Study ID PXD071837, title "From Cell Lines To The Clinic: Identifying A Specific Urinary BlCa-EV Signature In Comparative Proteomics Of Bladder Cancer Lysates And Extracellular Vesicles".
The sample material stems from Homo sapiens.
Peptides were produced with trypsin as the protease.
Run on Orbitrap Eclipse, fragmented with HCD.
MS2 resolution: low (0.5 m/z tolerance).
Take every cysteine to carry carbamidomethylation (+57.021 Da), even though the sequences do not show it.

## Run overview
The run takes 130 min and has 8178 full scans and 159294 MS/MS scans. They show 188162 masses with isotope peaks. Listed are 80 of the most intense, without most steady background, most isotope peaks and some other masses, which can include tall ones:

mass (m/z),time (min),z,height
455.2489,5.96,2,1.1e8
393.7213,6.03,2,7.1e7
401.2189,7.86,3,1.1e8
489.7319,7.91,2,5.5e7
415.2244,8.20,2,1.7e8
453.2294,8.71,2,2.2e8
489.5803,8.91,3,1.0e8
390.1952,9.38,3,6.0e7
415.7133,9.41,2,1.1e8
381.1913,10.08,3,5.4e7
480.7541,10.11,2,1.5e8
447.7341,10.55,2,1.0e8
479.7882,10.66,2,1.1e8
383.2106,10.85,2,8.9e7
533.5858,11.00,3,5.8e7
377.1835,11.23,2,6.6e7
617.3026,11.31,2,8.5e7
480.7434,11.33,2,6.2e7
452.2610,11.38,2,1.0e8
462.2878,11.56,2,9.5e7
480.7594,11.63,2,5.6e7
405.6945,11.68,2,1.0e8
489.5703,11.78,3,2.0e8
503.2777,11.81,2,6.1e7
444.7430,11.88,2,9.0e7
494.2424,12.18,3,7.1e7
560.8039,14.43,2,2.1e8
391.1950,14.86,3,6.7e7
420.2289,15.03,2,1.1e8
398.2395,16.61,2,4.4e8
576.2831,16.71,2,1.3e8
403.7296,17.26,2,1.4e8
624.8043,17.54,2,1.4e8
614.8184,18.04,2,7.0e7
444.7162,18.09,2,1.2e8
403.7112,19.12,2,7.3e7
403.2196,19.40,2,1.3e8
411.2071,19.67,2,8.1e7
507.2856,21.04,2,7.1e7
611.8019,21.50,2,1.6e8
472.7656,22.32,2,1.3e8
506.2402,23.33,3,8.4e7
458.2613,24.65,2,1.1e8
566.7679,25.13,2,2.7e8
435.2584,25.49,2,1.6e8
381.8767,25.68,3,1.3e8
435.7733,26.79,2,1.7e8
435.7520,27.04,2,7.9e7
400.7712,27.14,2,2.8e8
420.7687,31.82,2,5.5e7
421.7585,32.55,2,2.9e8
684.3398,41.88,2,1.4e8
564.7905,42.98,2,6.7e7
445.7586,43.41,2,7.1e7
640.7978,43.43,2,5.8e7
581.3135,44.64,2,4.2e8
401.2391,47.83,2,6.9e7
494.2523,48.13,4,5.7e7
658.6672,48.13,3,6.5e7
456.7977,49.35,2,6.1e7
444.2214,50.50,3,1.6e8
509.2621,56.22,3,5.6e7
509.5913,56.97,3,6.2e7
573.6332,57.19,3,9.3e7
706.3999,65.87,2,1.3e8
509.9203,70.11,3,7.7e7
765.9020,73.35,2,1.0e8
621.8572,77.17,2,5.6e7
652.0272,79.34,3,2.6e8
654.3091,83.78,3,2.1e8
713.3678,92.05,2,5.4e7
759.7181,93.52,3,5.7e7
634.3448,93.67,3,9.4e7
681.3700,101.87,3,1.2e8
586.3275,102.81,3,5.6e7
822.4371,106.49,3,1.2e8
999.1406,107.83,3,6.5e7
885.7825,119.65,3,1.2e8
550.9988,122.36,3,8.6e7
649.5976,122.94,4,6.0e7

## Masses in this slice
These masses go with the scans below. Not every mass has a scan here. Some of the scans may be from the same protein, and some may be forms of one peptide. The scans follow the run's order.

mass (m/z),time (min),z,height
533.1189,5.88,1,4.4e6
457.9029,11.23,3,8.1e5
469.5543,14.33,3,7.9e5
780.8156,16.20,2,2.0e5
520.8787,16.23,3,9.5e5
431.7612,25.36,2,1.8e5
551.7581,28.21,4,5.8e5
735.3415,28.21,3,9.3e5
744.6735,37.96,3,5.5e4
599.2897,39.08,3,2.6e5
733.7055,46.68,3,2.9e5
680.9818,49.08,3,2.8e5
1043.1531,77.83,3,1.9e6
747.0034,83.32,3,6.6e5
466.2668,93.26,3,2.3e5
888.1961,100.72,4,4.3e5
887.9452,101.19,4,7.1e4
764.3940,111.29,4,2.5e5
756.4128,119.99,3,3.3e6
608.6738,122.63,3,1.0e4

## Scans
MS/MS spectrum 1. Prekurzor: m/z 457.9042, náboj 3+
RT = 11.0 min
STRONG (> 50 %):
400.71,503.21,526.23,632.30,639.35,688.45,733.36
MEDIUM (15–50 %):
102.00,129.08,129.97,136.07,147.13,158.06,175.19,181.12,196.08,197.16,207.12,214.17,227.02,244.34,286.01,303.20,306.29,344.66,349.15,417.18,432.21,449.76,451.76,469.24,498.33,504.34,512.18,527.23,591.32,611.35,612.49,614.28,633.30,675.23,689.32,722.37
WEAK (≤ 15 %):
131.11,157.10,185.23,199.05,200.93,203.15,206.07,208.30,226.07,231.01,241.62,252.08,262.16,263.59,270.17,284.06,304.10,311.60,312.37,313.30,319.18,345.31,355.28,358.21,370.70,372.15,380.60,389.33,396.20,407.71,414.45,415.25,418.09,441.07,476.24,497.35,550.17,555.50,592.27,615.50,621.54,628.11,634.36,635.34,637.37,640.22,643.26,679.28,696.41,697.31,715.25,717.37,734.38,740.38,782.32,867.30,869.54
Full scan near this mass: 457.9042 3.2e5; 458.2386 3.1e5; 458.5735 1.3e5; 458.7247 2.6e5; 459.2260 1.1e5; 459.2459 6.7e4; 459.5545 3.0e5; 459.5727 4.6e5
Assignment: SRPQGLTEAEQR - confident, 99%
Protein: Nuclear factor NF-kappa-B p100 subunit (NFKB2, Q00653)
Peaks accounted for: 157.10 is y1-H2O, 158.06 is y1-NH3, 175.19 is y1, 263.59 is b5²⁺, 303.20 is y2, 370.70 is b7²⁺, 432.21 is y3, 469.24 is b4, 503.21 is y4, 504.34 is y4 iso1, 526.23 is b5, 527.23 is b5 iso1, 614.28 is y5-H2O, 632.30 is y5, 633.30 is y5 iso1, 639.35 is b6, 640.22 is b6 iso1, 733.36 is y6, 734.38 is y6 iso1, 740.38 is b7

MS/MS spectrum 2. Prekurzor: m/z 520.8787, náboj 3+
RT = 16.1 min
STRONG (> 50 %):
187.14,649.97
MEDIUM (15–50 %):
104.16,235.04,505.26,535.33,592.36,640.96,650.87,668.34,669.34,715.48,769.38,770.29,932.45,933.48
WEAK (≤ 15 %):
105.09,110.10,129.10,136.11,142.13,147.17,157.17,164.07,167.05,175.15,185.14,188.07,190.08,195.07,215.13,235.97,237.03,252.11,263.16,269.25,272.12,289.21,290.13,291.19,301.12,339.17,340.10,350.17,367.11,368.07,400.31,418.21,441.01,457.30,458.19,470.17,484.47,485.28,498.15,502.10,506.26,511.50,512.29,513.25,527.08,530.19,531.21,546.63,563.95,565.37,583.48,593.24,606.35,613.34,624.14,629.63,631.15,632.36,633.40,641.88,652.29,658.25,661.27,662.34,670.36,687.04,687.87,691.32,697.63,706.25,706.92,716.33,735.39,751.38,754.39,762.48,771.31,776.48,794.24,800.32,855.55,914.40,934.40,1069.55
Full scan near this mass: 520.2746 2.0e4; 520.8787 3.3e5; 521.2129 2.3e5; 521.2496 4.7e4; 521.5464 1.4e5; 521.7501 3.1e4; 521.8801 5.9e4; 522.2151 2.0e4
Assignment: MMN[+0.9840]GGHYTYSENR - probable, 90%
Protein: Parkinson disease protein 7 (PARK7, Q99497)
Peaks accounted for: 104.16 is immonium M, 110.10 is immonium H, 136.11 is immonium Y, 157.17 is y1-H2O, 175.15 is y1, 235.04 is a2, 263.16 is b2, 272.12 is y2-NH3, 289.21 is y2, 350.17 is a3, 418.21 is y3, 505.26 is y4, 506.26 is y4 iso1, 535.33 is y8²⁺, 563.95 is y9²⁺, 592.36 is y10²⁺, 640.96 is y11-H2O²⁺, 649.97 is y11²⁺, 668.34 is y5, 715.48 is y12²⁺, 769.38 is y6, 770.29 is y6 iso1, 932.45 is y7, 933.48 is y7 iso1, 1069.55 is y8

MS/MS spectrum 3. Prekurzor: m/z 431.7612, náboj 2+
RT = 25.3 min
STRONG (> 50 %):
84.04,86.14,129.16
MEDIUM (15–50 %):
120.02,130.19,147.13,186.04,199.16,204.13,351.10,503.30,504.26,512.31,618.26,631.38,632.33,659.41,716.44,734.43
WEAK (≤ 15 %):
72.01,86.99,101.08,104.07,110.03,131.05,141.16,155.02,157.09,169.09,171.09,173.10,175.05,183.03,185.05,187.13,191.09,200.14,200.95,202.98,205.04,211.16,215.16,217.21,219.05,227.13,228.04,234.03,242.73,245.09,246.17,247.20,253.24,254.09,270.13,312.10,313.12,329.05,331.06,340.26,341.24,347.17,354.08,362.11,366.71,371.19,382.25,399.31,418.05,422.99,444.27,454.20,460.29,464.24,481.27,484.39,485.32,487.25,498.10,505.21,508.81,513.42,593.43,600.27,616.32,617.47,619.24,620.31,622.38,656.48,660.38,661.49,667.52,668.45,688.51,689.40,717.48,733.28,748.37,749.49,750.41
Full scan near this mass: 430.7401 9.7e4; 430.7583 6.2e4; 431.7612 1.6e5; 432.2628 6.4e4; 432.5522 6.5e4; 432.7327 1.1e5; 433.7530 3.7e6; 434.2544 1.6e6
Assignment: LRELFGK - confident, 99%
Protein: Complex I assembly factor TIMMDC1, mitochondrial (TIMMDC1, Q9NPL8)
Peaks accounted for: 120.02 is immonium F, 129.16 is y1-H2O, 147.13 is y1, 186.04 is y2-H2O, 204.13 is y2, 253.24 is b2-NH3, 270.13 is b2, 351.10 is y3, 371.19 is a3, 382.25 is b3-NH3, 399.31 is b3, 464.24 is y4, 512.31 is b4, 513.42 is b4 iso1, 593.43 is y5, 659.41 is b5, 660.38 is b5 iso1, 716.44 is b6, 717.48 is b6 iso1, 749.49 is y6

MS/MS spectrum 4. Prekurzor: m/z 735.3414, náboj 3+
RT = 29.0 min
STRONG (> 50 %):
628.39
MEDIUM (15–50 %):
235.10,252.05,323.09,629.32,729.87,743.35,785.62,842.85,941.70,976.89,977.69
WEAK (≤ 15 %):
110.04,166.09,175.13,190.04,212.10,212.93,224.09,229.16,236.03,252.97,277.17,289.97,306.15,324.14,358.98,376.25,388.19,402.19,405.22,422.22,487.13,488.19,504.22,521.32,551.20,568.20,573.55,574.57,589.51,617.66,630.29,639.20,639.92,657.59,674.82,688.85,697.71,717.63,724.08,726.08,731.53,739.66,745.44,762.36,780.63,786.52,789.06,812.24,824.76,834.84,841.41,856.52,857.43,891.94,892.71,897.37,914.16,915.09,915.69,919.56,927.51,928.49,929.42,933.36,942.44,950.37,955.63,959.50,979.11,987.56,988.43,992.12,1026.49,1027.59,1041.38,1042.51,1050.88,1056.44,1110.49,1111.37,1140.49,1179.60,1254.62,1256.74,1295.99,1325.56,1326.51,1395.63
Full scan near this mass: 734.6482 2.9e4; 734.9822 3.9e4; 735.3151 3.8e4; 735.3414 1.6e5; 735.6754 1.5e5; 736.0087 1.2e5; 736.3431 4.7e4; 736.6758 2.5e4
Assignment: NHAVVCQGCHNAIDPEVQR - confident, 99%
Protein: Testin (TES, Q9UGI8)
Peaks accounted for: 110.04 is immonium H, 175.13 is y1, 212.10 is b4²⁺, 224.09 is a2, 235.10 is b2-NH3, 252.05 is b2, 323.09 is b3, 402.19 is y3, 422.22 is b4, 504.22 is b5-NH3, 628.39 is y5, 629.32 is y5 iso1, 639.20 is b11²⁺, 674.82 is b12²⁺, 731.53 is b13²⁺, 743.35 is y6, 762.36 is y13²⁺, 789.06 is b14²⁺, 842.85 is y14²⁺, 856.52 is y7, 857.43 is y7 iso1, 891.94 is y15²⁺, 927.51 is y8, 928.49 is y8 iso1, 941.70 is y16²⁺, 976.89 is y17²⁺, 1026.49 is b9, 1027.59 is b9 iso1, 1041.38 is y9, 1042.51 is y9 iso1, 1395.63 is y12

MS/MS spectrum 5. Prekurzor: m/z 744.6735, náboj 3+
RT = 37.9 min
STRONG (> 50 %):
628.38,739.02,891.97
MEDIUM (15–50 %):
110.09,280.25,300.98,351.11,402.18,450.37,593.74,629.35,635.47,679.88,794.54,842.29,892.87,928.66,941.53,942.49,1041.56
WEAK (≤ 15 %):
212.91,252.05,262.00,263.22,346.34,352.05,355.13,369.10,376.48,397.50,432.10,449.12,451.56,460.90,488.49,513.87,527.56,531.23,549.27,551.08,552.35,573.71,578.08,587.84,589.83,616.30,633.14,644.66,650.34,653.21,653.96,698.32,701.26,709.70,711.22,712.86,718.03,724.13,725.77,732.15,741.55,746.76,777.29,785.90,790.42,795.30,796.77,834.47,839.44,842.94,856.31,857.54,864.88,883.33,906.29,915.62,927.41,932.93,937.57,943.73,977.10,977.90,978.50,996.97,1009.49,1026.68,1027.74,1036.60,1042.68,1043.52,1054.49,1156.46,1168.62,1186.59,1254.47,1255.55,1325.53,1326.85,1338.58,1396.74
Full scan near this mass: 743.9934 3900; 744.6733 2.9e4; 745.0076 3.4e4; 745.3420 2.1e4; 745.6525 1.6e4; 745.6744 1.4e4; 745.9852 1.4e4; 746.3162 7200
Against scan 4, this peptide measures about 28.00 Da heavier. Shared peaks include scan 4's y3, y5, y7, y8, y9, y15²⁺, y16²⁺ and y17²⁺. Moved by the same mass, divided by the ion's charge: that scan's b2 to 280.25, b3 to 351.11, b4 to 450.37, b9 to 1054.49, b11²⁺ to 653.21.
Assignment: [+27.9949]-NHAVVCQGCHNAIDPEVQR - likely, 75%
Protein: Testin (TES, Q9UGI8), if the peptide is right
Peaks accounted for: 110.09 is immonium H, 252.05 is a2, 280.25 is b2, 351.11 is b3, 352.05 is b3 iso1, 402.18 is y3, 450.37 is b4, 451.56 is b4 iso1, 527.56 is b9²⁺, 549.27 is b5, 589.83 is y10²⁺, 628.38 is y5, 629.35 is y5 iso1, 653.21 is b11²⁺, 679.88 is b12-H2O²⁺, 698.32 is y12²⁺, 739.02 is precursor-H2O³⁺, 839.44 is y7-NH3, 842.29 is y14²⁺ or b15-H2O²⁺, 856.31 is y7, 891.97 is y15²⁺, 927.41 is y8, 941.53 is y16²⁺, 977.10 is y17²⁺, 1041.56 is y9, 1042.68 is y9 iso1, 1054.49 is b9, 1338.58 is y11

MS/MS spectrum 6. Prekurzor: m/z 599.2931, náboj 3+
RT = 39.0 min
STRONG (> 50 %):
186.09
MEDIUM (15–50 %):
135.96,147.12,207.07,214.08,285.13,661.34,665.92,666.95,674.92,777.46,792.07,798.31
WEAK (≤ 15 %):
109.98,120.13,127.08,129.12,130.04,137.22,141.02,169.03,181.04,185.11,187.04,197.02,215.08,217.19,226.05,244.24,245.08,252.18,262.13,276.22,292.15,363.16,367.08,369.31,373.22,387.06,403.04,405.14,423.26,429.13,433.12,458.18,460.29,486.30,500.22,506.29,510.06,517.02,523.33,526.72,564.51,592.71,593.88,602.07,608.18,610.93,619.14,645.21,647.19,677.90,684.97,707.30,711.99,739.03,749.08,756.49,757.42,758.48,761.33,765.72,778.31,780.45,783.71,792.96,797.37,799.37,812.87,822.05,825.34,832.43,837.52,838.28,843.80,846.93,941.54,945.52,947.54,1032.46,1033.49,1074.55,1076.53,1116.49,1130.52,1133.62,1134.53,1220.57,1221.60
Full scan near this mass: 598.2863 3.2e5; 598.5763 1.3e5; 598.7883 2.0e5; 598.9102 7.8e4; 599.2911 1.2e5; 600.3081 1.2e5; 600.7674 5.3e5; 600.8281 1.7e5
Assignment: NVAYQSTSFHNTALDK - confident, 99%
Protein: Focadhesin (FOCAD, Q5VW36)
Peaks accounted for: 109.98 is immonium H, 120.13 is immonium F, 129.12 is y1-H2O, 135.96 is immonium Y, 147.12 is y1, 186.09 is a2, 197.02 is b2-NH3, 214.08 is b2, 245.08 is y2-NH3, 262.13 is y2, 285.13 is b3, 610.93 is y11²⁺, 661.34 is y6, 665.92 is y12-H2O²⁺, 674.92 is y12²⁺, 756.49 is y13²⁺, 792.07 is y14²⁺, 798.31 is y7, 799.37 is y7 iso1, 825.34 is b15²⁺, 945.52 is y8, 1032.46 is y9, 1033.49 is y9 iso1, 1133.62 is y10, 1134.53 is y10 iso1, 1220.57 is y11

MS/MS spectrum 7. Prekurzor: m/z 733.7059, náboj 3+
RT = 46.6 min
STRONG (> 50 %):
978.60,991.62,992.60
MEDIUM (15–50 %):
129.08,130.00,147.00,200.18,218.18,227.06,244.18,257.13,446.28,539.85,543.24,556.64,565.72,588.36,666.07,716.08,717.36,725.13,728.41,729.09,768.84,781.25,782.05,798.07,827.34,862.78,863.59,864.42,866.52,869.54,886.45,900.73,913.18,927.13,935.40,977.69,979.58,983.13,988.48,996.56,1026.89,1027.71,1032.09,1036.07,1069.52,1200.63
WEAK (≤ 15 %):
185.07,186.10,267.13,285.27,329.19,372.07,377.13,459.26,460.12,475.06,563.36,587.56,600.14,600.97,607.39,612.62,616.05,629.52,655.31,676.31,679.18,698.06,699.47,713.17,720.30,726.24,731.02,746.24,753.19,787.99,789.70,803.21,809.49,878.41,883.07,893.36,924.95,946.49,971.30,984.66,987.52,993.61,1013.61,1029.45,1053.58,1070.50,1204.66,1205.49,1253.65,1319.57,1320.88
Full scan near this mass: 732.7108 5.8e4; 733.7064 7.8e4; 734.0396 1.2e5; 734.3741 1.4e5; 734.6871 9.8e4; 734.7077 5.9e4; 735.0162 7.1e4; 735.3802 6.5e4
Assignment: SRPQGLTEAEQRELEQEAK - confident, 99%
Protein: Nuclear factor NF-kappa-B p100 subunit (NFKB2, Q00653)
Peaks accounted for: 129.08 is y1-H2O, 147.00 is y1, 200.18 is y2-H2O, 218.18 is y2, 244.18 is b2, 329.19 is y3-H2O, 565.72 is y9²⁺, 666.07 is y11²⁺, 717.36 is y6, 869.54 is b8, 927.13 is b16²⁺, 978.60 is y17²⁺, 991.62 is b17²⁺, 1069.52 is b10, 1070.50 is b10 iso1

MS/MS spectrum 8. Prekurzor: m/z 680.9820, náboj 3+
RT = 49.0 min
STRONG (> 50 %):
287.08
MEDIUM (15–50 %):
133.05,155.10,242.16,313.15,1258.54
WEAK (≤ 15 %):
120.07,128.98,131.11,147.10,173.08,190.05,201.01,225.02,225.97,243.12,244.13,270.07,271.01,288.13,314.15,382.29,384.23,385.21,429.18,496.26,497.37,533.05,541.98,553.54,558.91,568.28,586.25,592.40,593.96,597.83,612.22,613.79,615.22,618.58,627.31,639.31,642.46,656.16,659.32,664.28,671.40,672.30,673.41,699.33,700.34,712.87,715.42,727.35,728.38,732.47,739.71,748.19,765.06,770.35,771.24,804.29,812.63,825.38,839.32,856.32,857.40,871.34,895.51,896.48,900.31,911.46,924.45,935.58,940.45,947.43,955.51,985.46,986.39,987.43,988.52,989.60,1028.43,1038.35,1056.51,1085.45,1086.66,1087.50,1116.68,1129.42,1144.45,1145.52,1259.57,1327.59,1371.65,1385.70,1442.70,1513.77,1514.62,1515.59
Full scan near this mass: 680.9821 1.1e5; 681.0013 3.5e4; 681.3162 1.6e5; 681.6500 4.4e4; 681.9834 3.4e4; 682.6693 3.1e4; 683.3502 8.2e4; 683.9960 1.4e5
Assignment: LQAALDDEEAGGRPAMEPGN - confident, 99%
Protein: Heterogeneous nuclear ribonucleoprotein U (HNRNPU, Q00839)
Peaks accounted for: 133.05 is y1, 173.08 is y2-NH3, 190.05 is y2, 242.16 is b2, 270.07 is y3-NH3, 287.08 is y3, 313.15 is b3, 384.23 is b4, 699.33 is a7, 727.35 is b7, 871.34 is y8, 900.31 is y18²⁺, 985.46 is y10 or b9, 1056.51 is y11 or b10

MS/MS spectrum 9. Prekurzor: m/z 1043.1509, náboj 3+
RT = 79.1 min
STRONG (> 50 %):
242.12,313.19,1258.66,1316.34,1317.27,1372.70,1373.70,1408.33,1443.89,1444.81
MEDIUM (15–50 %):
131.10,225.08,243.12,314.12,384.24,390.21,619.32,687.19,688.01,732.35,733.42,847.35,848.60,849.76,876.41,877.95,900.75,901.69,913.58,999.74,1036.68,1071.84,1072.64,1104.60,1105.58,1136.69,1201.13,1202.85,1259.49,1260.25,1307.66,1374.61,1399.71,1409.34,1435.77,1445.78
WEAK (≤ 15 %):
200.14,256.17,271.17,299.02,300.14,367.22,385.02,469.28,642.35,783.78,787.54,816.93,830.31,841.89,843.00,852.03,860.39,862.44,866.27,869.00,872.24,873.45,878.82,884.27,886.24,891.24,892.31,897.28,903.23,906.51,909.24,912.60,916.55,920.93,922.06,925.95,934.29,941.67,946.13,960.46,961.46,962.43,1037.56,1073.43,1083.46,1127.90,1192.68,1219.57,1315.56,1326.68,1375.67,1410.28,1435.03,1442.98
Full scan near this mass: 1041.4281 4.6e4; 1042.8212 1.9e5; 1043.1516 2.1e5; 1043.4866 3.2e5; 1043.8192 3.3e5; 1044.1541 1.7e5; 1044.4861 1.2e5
Against scan 8, this peptide measures about 1086.51 Da heavier. The peaks in common include that scan's b2, b3 and b4. Moved by the same mass, divided by the ion's charge: scan 8's y1 to 1219.57 (y13 here), y18²⁺ to 1443.89 (y30²⁺ here).
Assignment: LQAALDDEEAGGRPAMEPGN[+0.9840]GSLDLGGDSAGR - probable, 90%
Protein: Heterogeneous nuclear ribonucleoprotein U (HNRNPU, Q00839)
Peaks accounted for: 242.12 is b2, 313.19 is b3, 384.24 is b4, 390.21 is y4, 469.28 is a5, 619.32 is y7, 732.35 is y8, 733.42 is y8 iso1, 847.35 is y9, 869.00 is b17-H2O²⁺, 877.95 is b17²⁺ or y27³⁺, 946.13 is b19-H2O²⁺, 960.46 is y10, 1036.68 is y22²⁺, 1071.84 is y23²⁺, 1104.60 is y12, 1105.58 is y12 iso1, 1136.69 is y24²⁺, 1201.13 is y25²⁺, 1219.57 is y13, 1258.66 is y26²⁺, 1316.34 is y27²⁺, 1326.68 is b13, 1372.70 is y28²⁺, 1408.33 is y29²⁺, 1443.89 is y30²⁺

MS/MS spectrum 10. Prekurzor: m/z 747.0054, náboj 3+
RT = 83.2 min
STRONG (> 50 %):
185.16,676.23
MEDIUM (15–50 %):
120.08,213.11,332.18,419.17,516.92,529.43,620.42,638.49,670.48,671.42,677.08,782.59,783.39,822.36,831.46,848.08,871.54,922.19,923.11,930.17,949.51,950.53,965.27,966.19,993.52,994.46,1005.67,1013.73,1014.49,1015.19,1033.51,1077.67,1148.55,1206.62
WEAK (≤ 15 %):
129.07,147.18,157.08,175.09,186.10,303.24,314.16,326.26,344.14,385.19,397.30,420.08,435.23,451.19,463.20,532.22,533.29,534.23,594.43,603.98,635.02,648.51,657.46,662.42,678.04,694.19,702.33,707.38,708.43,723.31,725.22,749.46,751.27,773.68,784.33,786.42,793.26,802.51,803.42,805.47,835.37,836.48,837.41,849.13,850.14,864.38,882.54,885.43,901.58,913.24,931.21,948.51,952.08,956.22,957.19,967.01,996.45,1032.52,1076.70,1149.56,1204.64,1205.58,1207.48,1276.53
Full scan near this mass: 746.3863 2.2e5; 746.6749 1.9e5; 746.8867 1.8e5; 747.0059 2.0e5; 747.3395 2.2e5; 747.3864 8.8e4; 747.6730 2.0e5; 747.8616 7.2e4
Assignment: VIPSFMCQAGDFTNHNGTGGK picked at isotope +1 - unlikely, 35%; else VIPSFMCQAGDFTNHN[+0.9840]GTGGK - unlikely, 30%; else VIPSFMCQ[+0.9840]AGDFTNHNGTGGK - unlikely, 10%
Protein: Peptidyl-prolyl cis-trans isomerase F, mitochondrial (PPIF, P30405), if the peptide is right
Peaks accounted for (best match): 120.08 is immonium F, 129.07 is y1-H2O, 147.18 is y1, 185.16 is a2, 213.11 is b2, 397.30 is b4, 419.17 is y5, 516.92 is y10²⁺, 533.29 is y6, 603.98 is b11²⁺, 638.49 is y13²⁺, 670.48 is y7, 676.23 is y19³⁺, 702.33 is y14²⁺, 782.59 is y15²⁺, 835.37 is b7, 848.08 is y16²⁺, 885.43 is y9, 965.27 is y18²⁺, 1013.73 is y19²⁺, 1032.52 is y10, 1204.64 is y12, 1206.62 is b11, 1207.48 is b11 iso1

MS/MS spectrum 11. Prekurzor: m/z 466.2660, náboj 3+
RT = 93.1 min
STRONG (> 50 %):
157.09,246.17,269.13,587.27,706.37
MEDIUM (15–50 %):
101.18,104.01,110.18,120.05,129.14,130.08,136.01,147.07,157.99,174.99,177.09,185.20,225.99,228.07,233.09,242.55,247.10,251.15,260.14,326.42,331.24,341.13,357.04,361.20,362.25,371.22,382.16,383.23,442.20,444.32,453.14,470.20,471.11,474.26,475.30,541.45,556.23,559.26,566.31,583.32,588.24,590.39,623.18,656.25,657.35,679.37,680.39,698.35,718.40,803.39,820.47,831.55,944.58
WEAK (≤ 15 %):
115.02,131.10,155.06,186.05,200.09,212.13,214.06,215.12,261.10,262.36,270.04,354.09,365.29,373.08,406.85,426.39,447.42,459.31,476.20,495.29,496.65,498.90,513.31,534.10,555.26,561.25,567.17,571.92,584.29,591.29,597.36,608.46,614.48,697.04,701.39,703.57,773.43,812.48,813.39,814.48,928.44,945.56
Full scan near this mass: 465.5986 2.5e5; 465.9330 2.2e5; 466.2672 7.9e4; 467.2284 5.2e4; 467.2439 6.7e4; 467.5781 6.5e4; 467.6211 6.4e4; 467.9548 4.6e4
Assignment: AIMHLLQMQALK - confident, 99%
Protein: Focadhesin (FOCAD, Q5VW36)
Peaks accounted for: 104.01 is immonium M, 110.18 is immonium H, 129.14 is y1-H2O, 147.07 is y1, 157.09 is a2, 185.20 is b2, 260.14 is y2, 331.24 is y3, 453.14 is b4, 459.31 is y4, 541.45 is y9²⁺, 566.31 is b5, 567.17 is b5 iso1, 590.39 is y5, 591.29 is y5 iso1, 679.37 is b6, 718.40 is y6, 831.55 is y7, 944.58 is y8, 945.56 is y8 iso1

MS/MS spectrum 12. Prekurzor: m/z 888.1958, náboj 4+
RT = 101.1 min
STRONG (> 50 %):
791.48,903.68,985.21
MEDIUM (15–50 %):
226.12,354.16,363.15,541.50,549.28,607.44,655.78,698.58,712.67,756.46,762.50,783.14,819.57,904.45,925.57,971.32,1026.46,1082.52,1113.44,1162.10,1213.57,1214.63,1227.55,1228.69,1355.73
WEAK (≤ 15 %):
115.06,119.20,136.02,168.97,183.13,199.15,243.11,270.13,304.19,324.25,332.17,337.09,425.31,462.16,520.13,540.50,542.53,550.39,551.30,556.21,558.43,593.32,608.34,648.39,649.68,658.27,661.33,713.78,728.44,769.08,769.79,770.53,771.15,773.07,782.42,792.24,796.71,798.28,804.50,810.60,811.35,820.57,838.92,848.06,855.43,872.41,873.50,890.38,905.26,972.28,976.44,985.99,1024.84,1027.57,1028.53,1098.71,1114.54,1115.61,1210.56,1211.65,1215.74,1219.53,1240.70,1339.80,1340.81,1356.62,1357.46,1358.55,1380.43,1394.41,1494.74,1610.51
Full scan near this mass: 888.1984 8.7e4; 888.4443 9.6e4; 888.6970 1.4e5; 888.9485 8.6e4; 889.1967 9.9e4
Assignment: VNPSDRYHLMPIITPAYPQQNSTYNVSVSTR picked at isotope +1 - possible, 55%; else VNPSDRYHLMPIITPAYPQQN[+0.9840]STYNVSVSTR - unlikely, 15%; else VNPSDRYHLMPIITPAYPQQ[+0.9840]NSTYNVSVSTR - unlikely, 10%; else VNPSDRYHLMPIITPAYPQ[+0.9840]QNSTYNVSVSTR - unlikely, 5%
Protein: Poly(A) polymerase alpha (PAPOLA, P51003)
Peaks accounted for (best match): 136.02 is immonium Y, 363.15 is y3, 462.16 is y4, 549.28 is y5, 550.39 is y5 iso1, 607.44 is b10²⁺, 648.39 is y6, 655.78 is b11²⁺, 712.67 is b12²⁺, 762.50 is y7, 769.08 is b13²⁺, 819.57 is b14²⁺, 872.41 is y15²⁺, 903.68 is b16²⁺, 925.57 is y8, 976.44 is b17-NH3²⁺ or b17-H2O²⁺, 985.21 is b17²⁺, 1026.46 is y9, 1027.57 is y9 iso1, 1082.52 is b9, 1113.44 is y10, 1114.54 is y10 iso1, 1210.56 is y11-NH3, 1211.65 is y11-NH3 iso1, 1213.57 is b10, 1214.63 is b10 iso1, 1227.55 is y11, 1228.69 is y11 iso1, 1355.73 is y12, 1356.62 is y12 iso1, 1394.41 is b24²⁺

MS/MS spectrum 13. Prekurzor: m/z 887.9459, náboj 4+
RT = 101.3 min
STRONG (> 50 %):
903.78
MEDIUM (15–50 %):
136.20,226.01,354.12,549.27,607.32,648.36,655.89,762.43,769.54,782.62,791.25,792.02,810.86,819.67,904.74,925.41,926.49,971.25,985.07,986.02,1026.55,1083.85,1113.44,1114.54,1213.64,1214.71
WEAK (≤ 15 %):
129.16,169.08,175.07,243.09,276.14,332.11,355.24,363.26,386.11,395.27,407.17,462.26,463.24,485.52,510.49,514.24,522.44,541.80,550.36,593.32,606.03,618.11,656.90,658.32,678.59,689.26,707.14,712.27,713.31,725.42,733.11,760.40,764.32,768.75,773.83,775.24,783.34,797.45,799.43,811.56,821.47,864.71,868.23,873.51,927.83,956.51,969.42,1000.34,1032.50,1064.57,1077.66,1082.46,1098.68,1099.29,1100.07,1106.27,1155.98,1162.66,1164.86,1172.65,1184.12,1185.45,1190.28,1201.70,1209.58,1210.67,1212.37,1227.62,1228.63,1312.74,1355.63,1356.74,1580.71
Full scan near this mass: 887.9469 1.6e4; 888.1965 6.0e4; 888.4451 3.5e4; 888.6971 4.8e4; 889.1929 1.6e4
Assignment: VNPSDRYHLMPIITPAYPQQNSTYNVSVSTR - confident, 99%
Protein: Poly(A) polymerase alpha (PAPOLA, P51003)
Peaks accounted for: 136.20 is immonium Y, 175.07 is y1, 276.14 is y2, 363.26 is y3, 462.26 is y4, 485.52 is b8²⁺, 541.80 is b9²⁺, 549.27 is y5, 550.36 is y5 iso1, 607.32 is b10²⁺, 648.36 is y6, 655.89 is b11²⁺, 762.43 is y7, 791.25 is y14²⁺, 819.67 is b14²⁺, 868.23 is b15²⁺, 903.78 is b16²⁺, 925.41 is y8, 956.51 is y17²⁺, 969.42 is b8, 985.07 is b17²⁺, 1026.55 is y9, 1064.57 is b9-H2O, 1082.46 is b9, 1113.44 is y10, 1114.54 is y10 iso1, 1213.64 is b10, 1214.71 is b10 iso1, 1227.62 is y11, 1228.63 is y11 iso1, 1312.74 is b23²⁺, 1355.63 is y12, 1356.74 is y12 iso1, 1580.71 is y14

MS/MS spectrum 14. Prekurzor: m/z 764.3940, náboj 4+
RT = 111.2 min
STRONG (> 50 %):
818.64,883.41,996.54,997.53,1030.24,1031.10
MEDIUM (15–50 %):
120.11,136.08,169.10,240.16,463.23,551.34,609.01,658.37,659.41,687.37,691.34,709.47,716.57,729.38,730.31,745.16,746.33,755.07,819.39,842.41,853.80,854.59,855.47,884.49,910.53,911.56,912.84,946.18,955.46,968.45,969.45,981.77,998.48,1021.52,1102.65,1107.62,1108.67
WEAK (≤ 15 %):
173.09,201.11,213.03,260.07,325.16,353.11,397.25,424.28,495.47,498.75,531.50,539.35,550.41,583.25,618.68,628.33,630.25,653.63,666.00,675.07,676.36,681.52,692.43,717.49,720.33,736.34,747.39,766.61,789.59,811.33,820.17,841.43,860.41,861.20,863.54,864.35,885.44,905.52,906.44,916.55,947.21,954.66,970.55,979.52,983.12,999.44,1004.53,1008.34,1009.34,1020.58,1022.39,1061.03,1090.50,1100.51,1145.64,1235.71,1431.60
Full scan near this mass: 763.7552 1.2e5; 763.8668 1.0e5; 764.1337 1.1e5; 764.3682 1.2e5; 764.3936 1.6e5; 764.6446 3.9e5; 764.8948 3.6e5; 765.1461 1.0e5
Assignment: RMPGTDAPGIPAALAFGPQVSDTLLDCRK - confident, 99%
Protein: Dynactin subunit 1 (DCTN1, Q14203)
Peaks accounted for: 120.11 is immonium F, 424.28 is b4-H2O, 463.23 is y3, 498.75 is b10²⁺, 658.37 is b6, 675.07 is b14²⁺, 687.37 is y19³⁺, 691.34 is y5, 716.57 is y12²⁺, 729.38 is b7, 730.31 is b7 iso1, 745.16 is y13²⁺, 818.64 is y14²⁺, 883.41 is b9, 884.49 is b9 iso1, 905.52 is y7, 906.44 is y7 iso1, 910.53 is y16²⁺, 946.18 is y17²⁺, 979.52 is b10-NH3, 981.77 is y18²⁺, 996.54 is b10, 997.53 is b10 iso1, 1020.58 is y8, 1030.24 is y19²⁺, 1107.62 is y9, 1108.67 is y9 iso1, 1235.71 is b13, 1431.60 is y12

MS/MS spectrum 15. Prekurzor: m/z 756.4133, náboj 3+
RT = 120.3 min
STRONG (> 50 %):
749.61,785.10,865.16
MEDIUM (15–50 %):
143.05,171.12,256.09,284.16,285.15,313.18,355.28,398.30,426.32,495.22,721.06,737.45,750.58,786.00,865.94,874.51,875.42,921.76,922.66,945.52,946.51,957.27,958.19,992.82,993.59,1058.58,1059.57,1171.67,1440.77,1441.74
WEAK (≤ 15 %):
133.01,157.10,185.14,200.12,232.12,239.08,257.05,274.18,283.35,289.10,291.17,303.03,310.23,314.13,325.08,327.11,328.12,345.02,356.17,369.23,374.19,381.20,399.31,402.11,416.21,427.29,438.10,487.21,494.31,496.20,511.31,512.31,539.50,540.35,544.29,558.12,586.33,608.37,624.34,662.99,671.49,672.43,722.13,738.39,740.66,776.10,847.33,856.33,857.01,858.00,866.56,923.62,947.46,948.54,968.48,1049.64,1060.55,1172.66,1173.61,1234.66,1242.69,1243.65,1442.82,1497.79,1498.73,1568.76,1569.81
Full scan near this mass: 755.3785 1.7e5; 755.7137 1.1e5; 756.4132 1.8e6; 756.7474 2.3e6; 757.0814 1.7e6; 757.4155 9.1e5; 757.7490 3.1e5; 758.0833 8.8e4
Assignment: GLIAAICAGPTALLAHEIGFGSK - confident, 99%
Protein: Parkinson disease protein 7 (PARK7, Q99497)
Peaks accounted for: 171.12 is b2, 274.18 is y3-NH3, 284.16 is b3, 291.17 is y3, 355.28 is b4, 356.17 is b4 iso1, 369.23 is y7²⁺, 398.30 is a5, 426.32 is b5, 427.29 is b5 iso1, 438.10 is y8²⁺ or y4, 495.22 is y5, 496.20 is y5 iso1, 539.50 is b6, 586.33 is y11²⁺, 608.37 is y6, 721.06 is y14²⁺, 737.45 is y7, 738.39 is y7 iso1, 749.61 is y15²⁺, 776.10 is y16-H2O²⁺, 785.10 is y16²⁺, 865.16 is y17²⁺, 874.51 is y8, 875.42 is y8 iso1, 921.76 is y18²⁺, 945.52 is y9, 946.51 is y9 iso1, 957.27 is y19²⁺, 992.82 is y20²⁺, 1058.58 is y10, 1059.57 is y10 iso1, 1171.67 is y11, 1172.66 is y11 iso1, 1242.69 is y12, 1243.65 is y12 iso1, 1440.77 is y14, 1441.74 is y14 iso1, 1497.79 is y15, 1498.73 is y15 iso1, 1568.76 is y16, 1569.81 is y16 iso1

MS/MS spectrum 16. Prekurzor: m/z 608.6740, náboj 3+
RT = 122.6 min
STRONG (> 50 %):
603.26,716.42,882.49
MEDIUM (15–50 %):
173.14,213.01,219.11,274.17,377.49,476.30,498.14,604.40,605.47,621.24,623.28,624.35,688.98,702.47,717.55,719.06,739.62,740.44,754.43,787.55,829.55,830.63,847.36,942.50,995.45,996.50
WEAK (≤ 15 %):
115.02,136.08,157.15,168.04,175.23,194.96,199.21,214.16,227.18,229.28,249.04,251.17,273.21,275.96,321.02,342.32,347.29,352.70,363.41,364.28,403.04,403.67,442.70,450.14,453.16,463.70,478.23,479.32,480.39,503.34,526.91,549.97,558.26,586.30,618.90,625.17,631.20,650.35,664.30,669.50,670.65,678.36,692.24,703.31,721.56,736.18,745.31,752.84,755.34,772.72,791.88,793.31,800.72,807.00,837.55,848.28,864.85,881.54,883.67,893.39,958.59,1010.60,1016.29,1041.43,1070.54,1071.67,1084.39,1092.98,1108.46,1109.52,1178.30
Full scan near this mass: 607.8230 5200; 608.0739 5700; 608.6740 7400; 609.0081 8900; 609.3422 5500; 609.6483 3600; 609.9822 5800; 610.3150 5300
Assignment: HLATSLMQLLLEAEVR - confident, 99%
Protein: Exocyst complex component 6B (EXOC6B, Q9Y2D4)
Peaks accounted for: 157.15 is y1-H2O, 175.23 is y1, 251.17 is b2, 274.17 is y2, 403.04 is y3, 498.14 is b9²⁺, 586.30 is y5-NH3, 603.26 is y5, 604.40 is y5 iso1, 623.28 is b6, 624.35 is b6 iso1, 716.42 is y6, 717.55 is y6 iso1, 754.43 is b7, 787.55 is y14²⁺, 829.55 is y7, 830.63 is y7 iso1, 882.49 is b8, 883.67 is b8 iso1, 942.50 is y8, 995.45 is b9, 1070.54 is y9, 1108.46 is b10

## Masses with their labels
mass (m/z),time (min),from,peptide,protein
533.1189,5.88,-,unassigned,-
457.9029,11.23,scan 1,SRPQGLTEAEQR,NFKB2
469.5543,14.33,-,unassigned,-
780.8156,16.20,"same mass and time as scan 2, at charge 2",MMN[+0.9840]GGHYTYSENR,PARK7
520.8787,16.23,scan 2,MMN[+0.9840]GGHYTYSENR,PARK7
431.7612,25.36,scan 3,LRELFGK,TIMMDC1
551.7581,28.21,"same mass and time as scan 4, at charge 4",NHAVVCQGCHNAIDPEVQR,TES
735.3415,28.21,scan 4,NHAVVCQGCHNAIDPEVQR,TES
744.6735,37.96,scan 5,[+27.9949]-NHAVVCQGCHNAIDPEVQR (uncertain),"TES, if the peptide is right"
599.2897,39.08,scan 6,NVAYQSTSFHNTALDK,FOCAD
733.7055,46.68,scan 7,SRPQGLTEAEQRELEQEAK,NFKB2
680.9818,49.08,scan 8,LQAALDDEEAGGRPAMEPGN,HNRNPU
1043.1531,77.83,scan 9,LQAALDDEEAGGRPAMEPGN[+0.9840]GSLDLGGDSAGR,HNRNPU
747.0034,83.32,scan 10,VIPSFMCQAGDFTNHNGTGGK picked at isotope +1 (only a guess),"PPIF, if the peptide is right"
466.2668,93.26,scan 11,AIMHLLQMQALK,FOCAD
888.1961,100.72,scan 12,VNPSDRYHLMPIITPAYPQQNSTYNVSVSTR picked at isotope +1 (modification uncertain),PAPOLA
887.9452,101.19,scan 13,VNPSDRYHLMPIITPAYPQQNSTYNVSVSTR,PAPOLA
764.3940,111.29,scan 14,RMPGTDAPGIPAALAFGPQVSDTLLDCRK,DCTN1
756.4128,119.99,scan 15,GLIAAICAGPTALLAHEIGFGSK,PARK7
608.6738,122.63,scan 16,HLATSLMQLLLEAEVR,EXOC6B

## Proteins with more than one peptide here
- Scans 1 and 7: 2 peptides of Nuclear factor NF-kappa-B p100 subunit (NFKB2, Q00653). These scans cover residues 161-179 of its 900 residues.
- Scans 2 and 15: 2 peptides of Parkinson disease protein 7 (PARK7, Q99497). These scans cover residues 100-122 and 133-145 of its 189 residues.
- Scans 6 and 11: 2 peptides of Focadhesin (FOCAD, Q5VW36). These scans cover residues 104-115 and 1653-1668 of its 1801 residues.
- Scans 8 and 9: 2 peptides of Heterogeneous nuclear ribonucleoprotein U (HNRNPU, Q00839). These scans cover residues 38-69 of its 825 residues.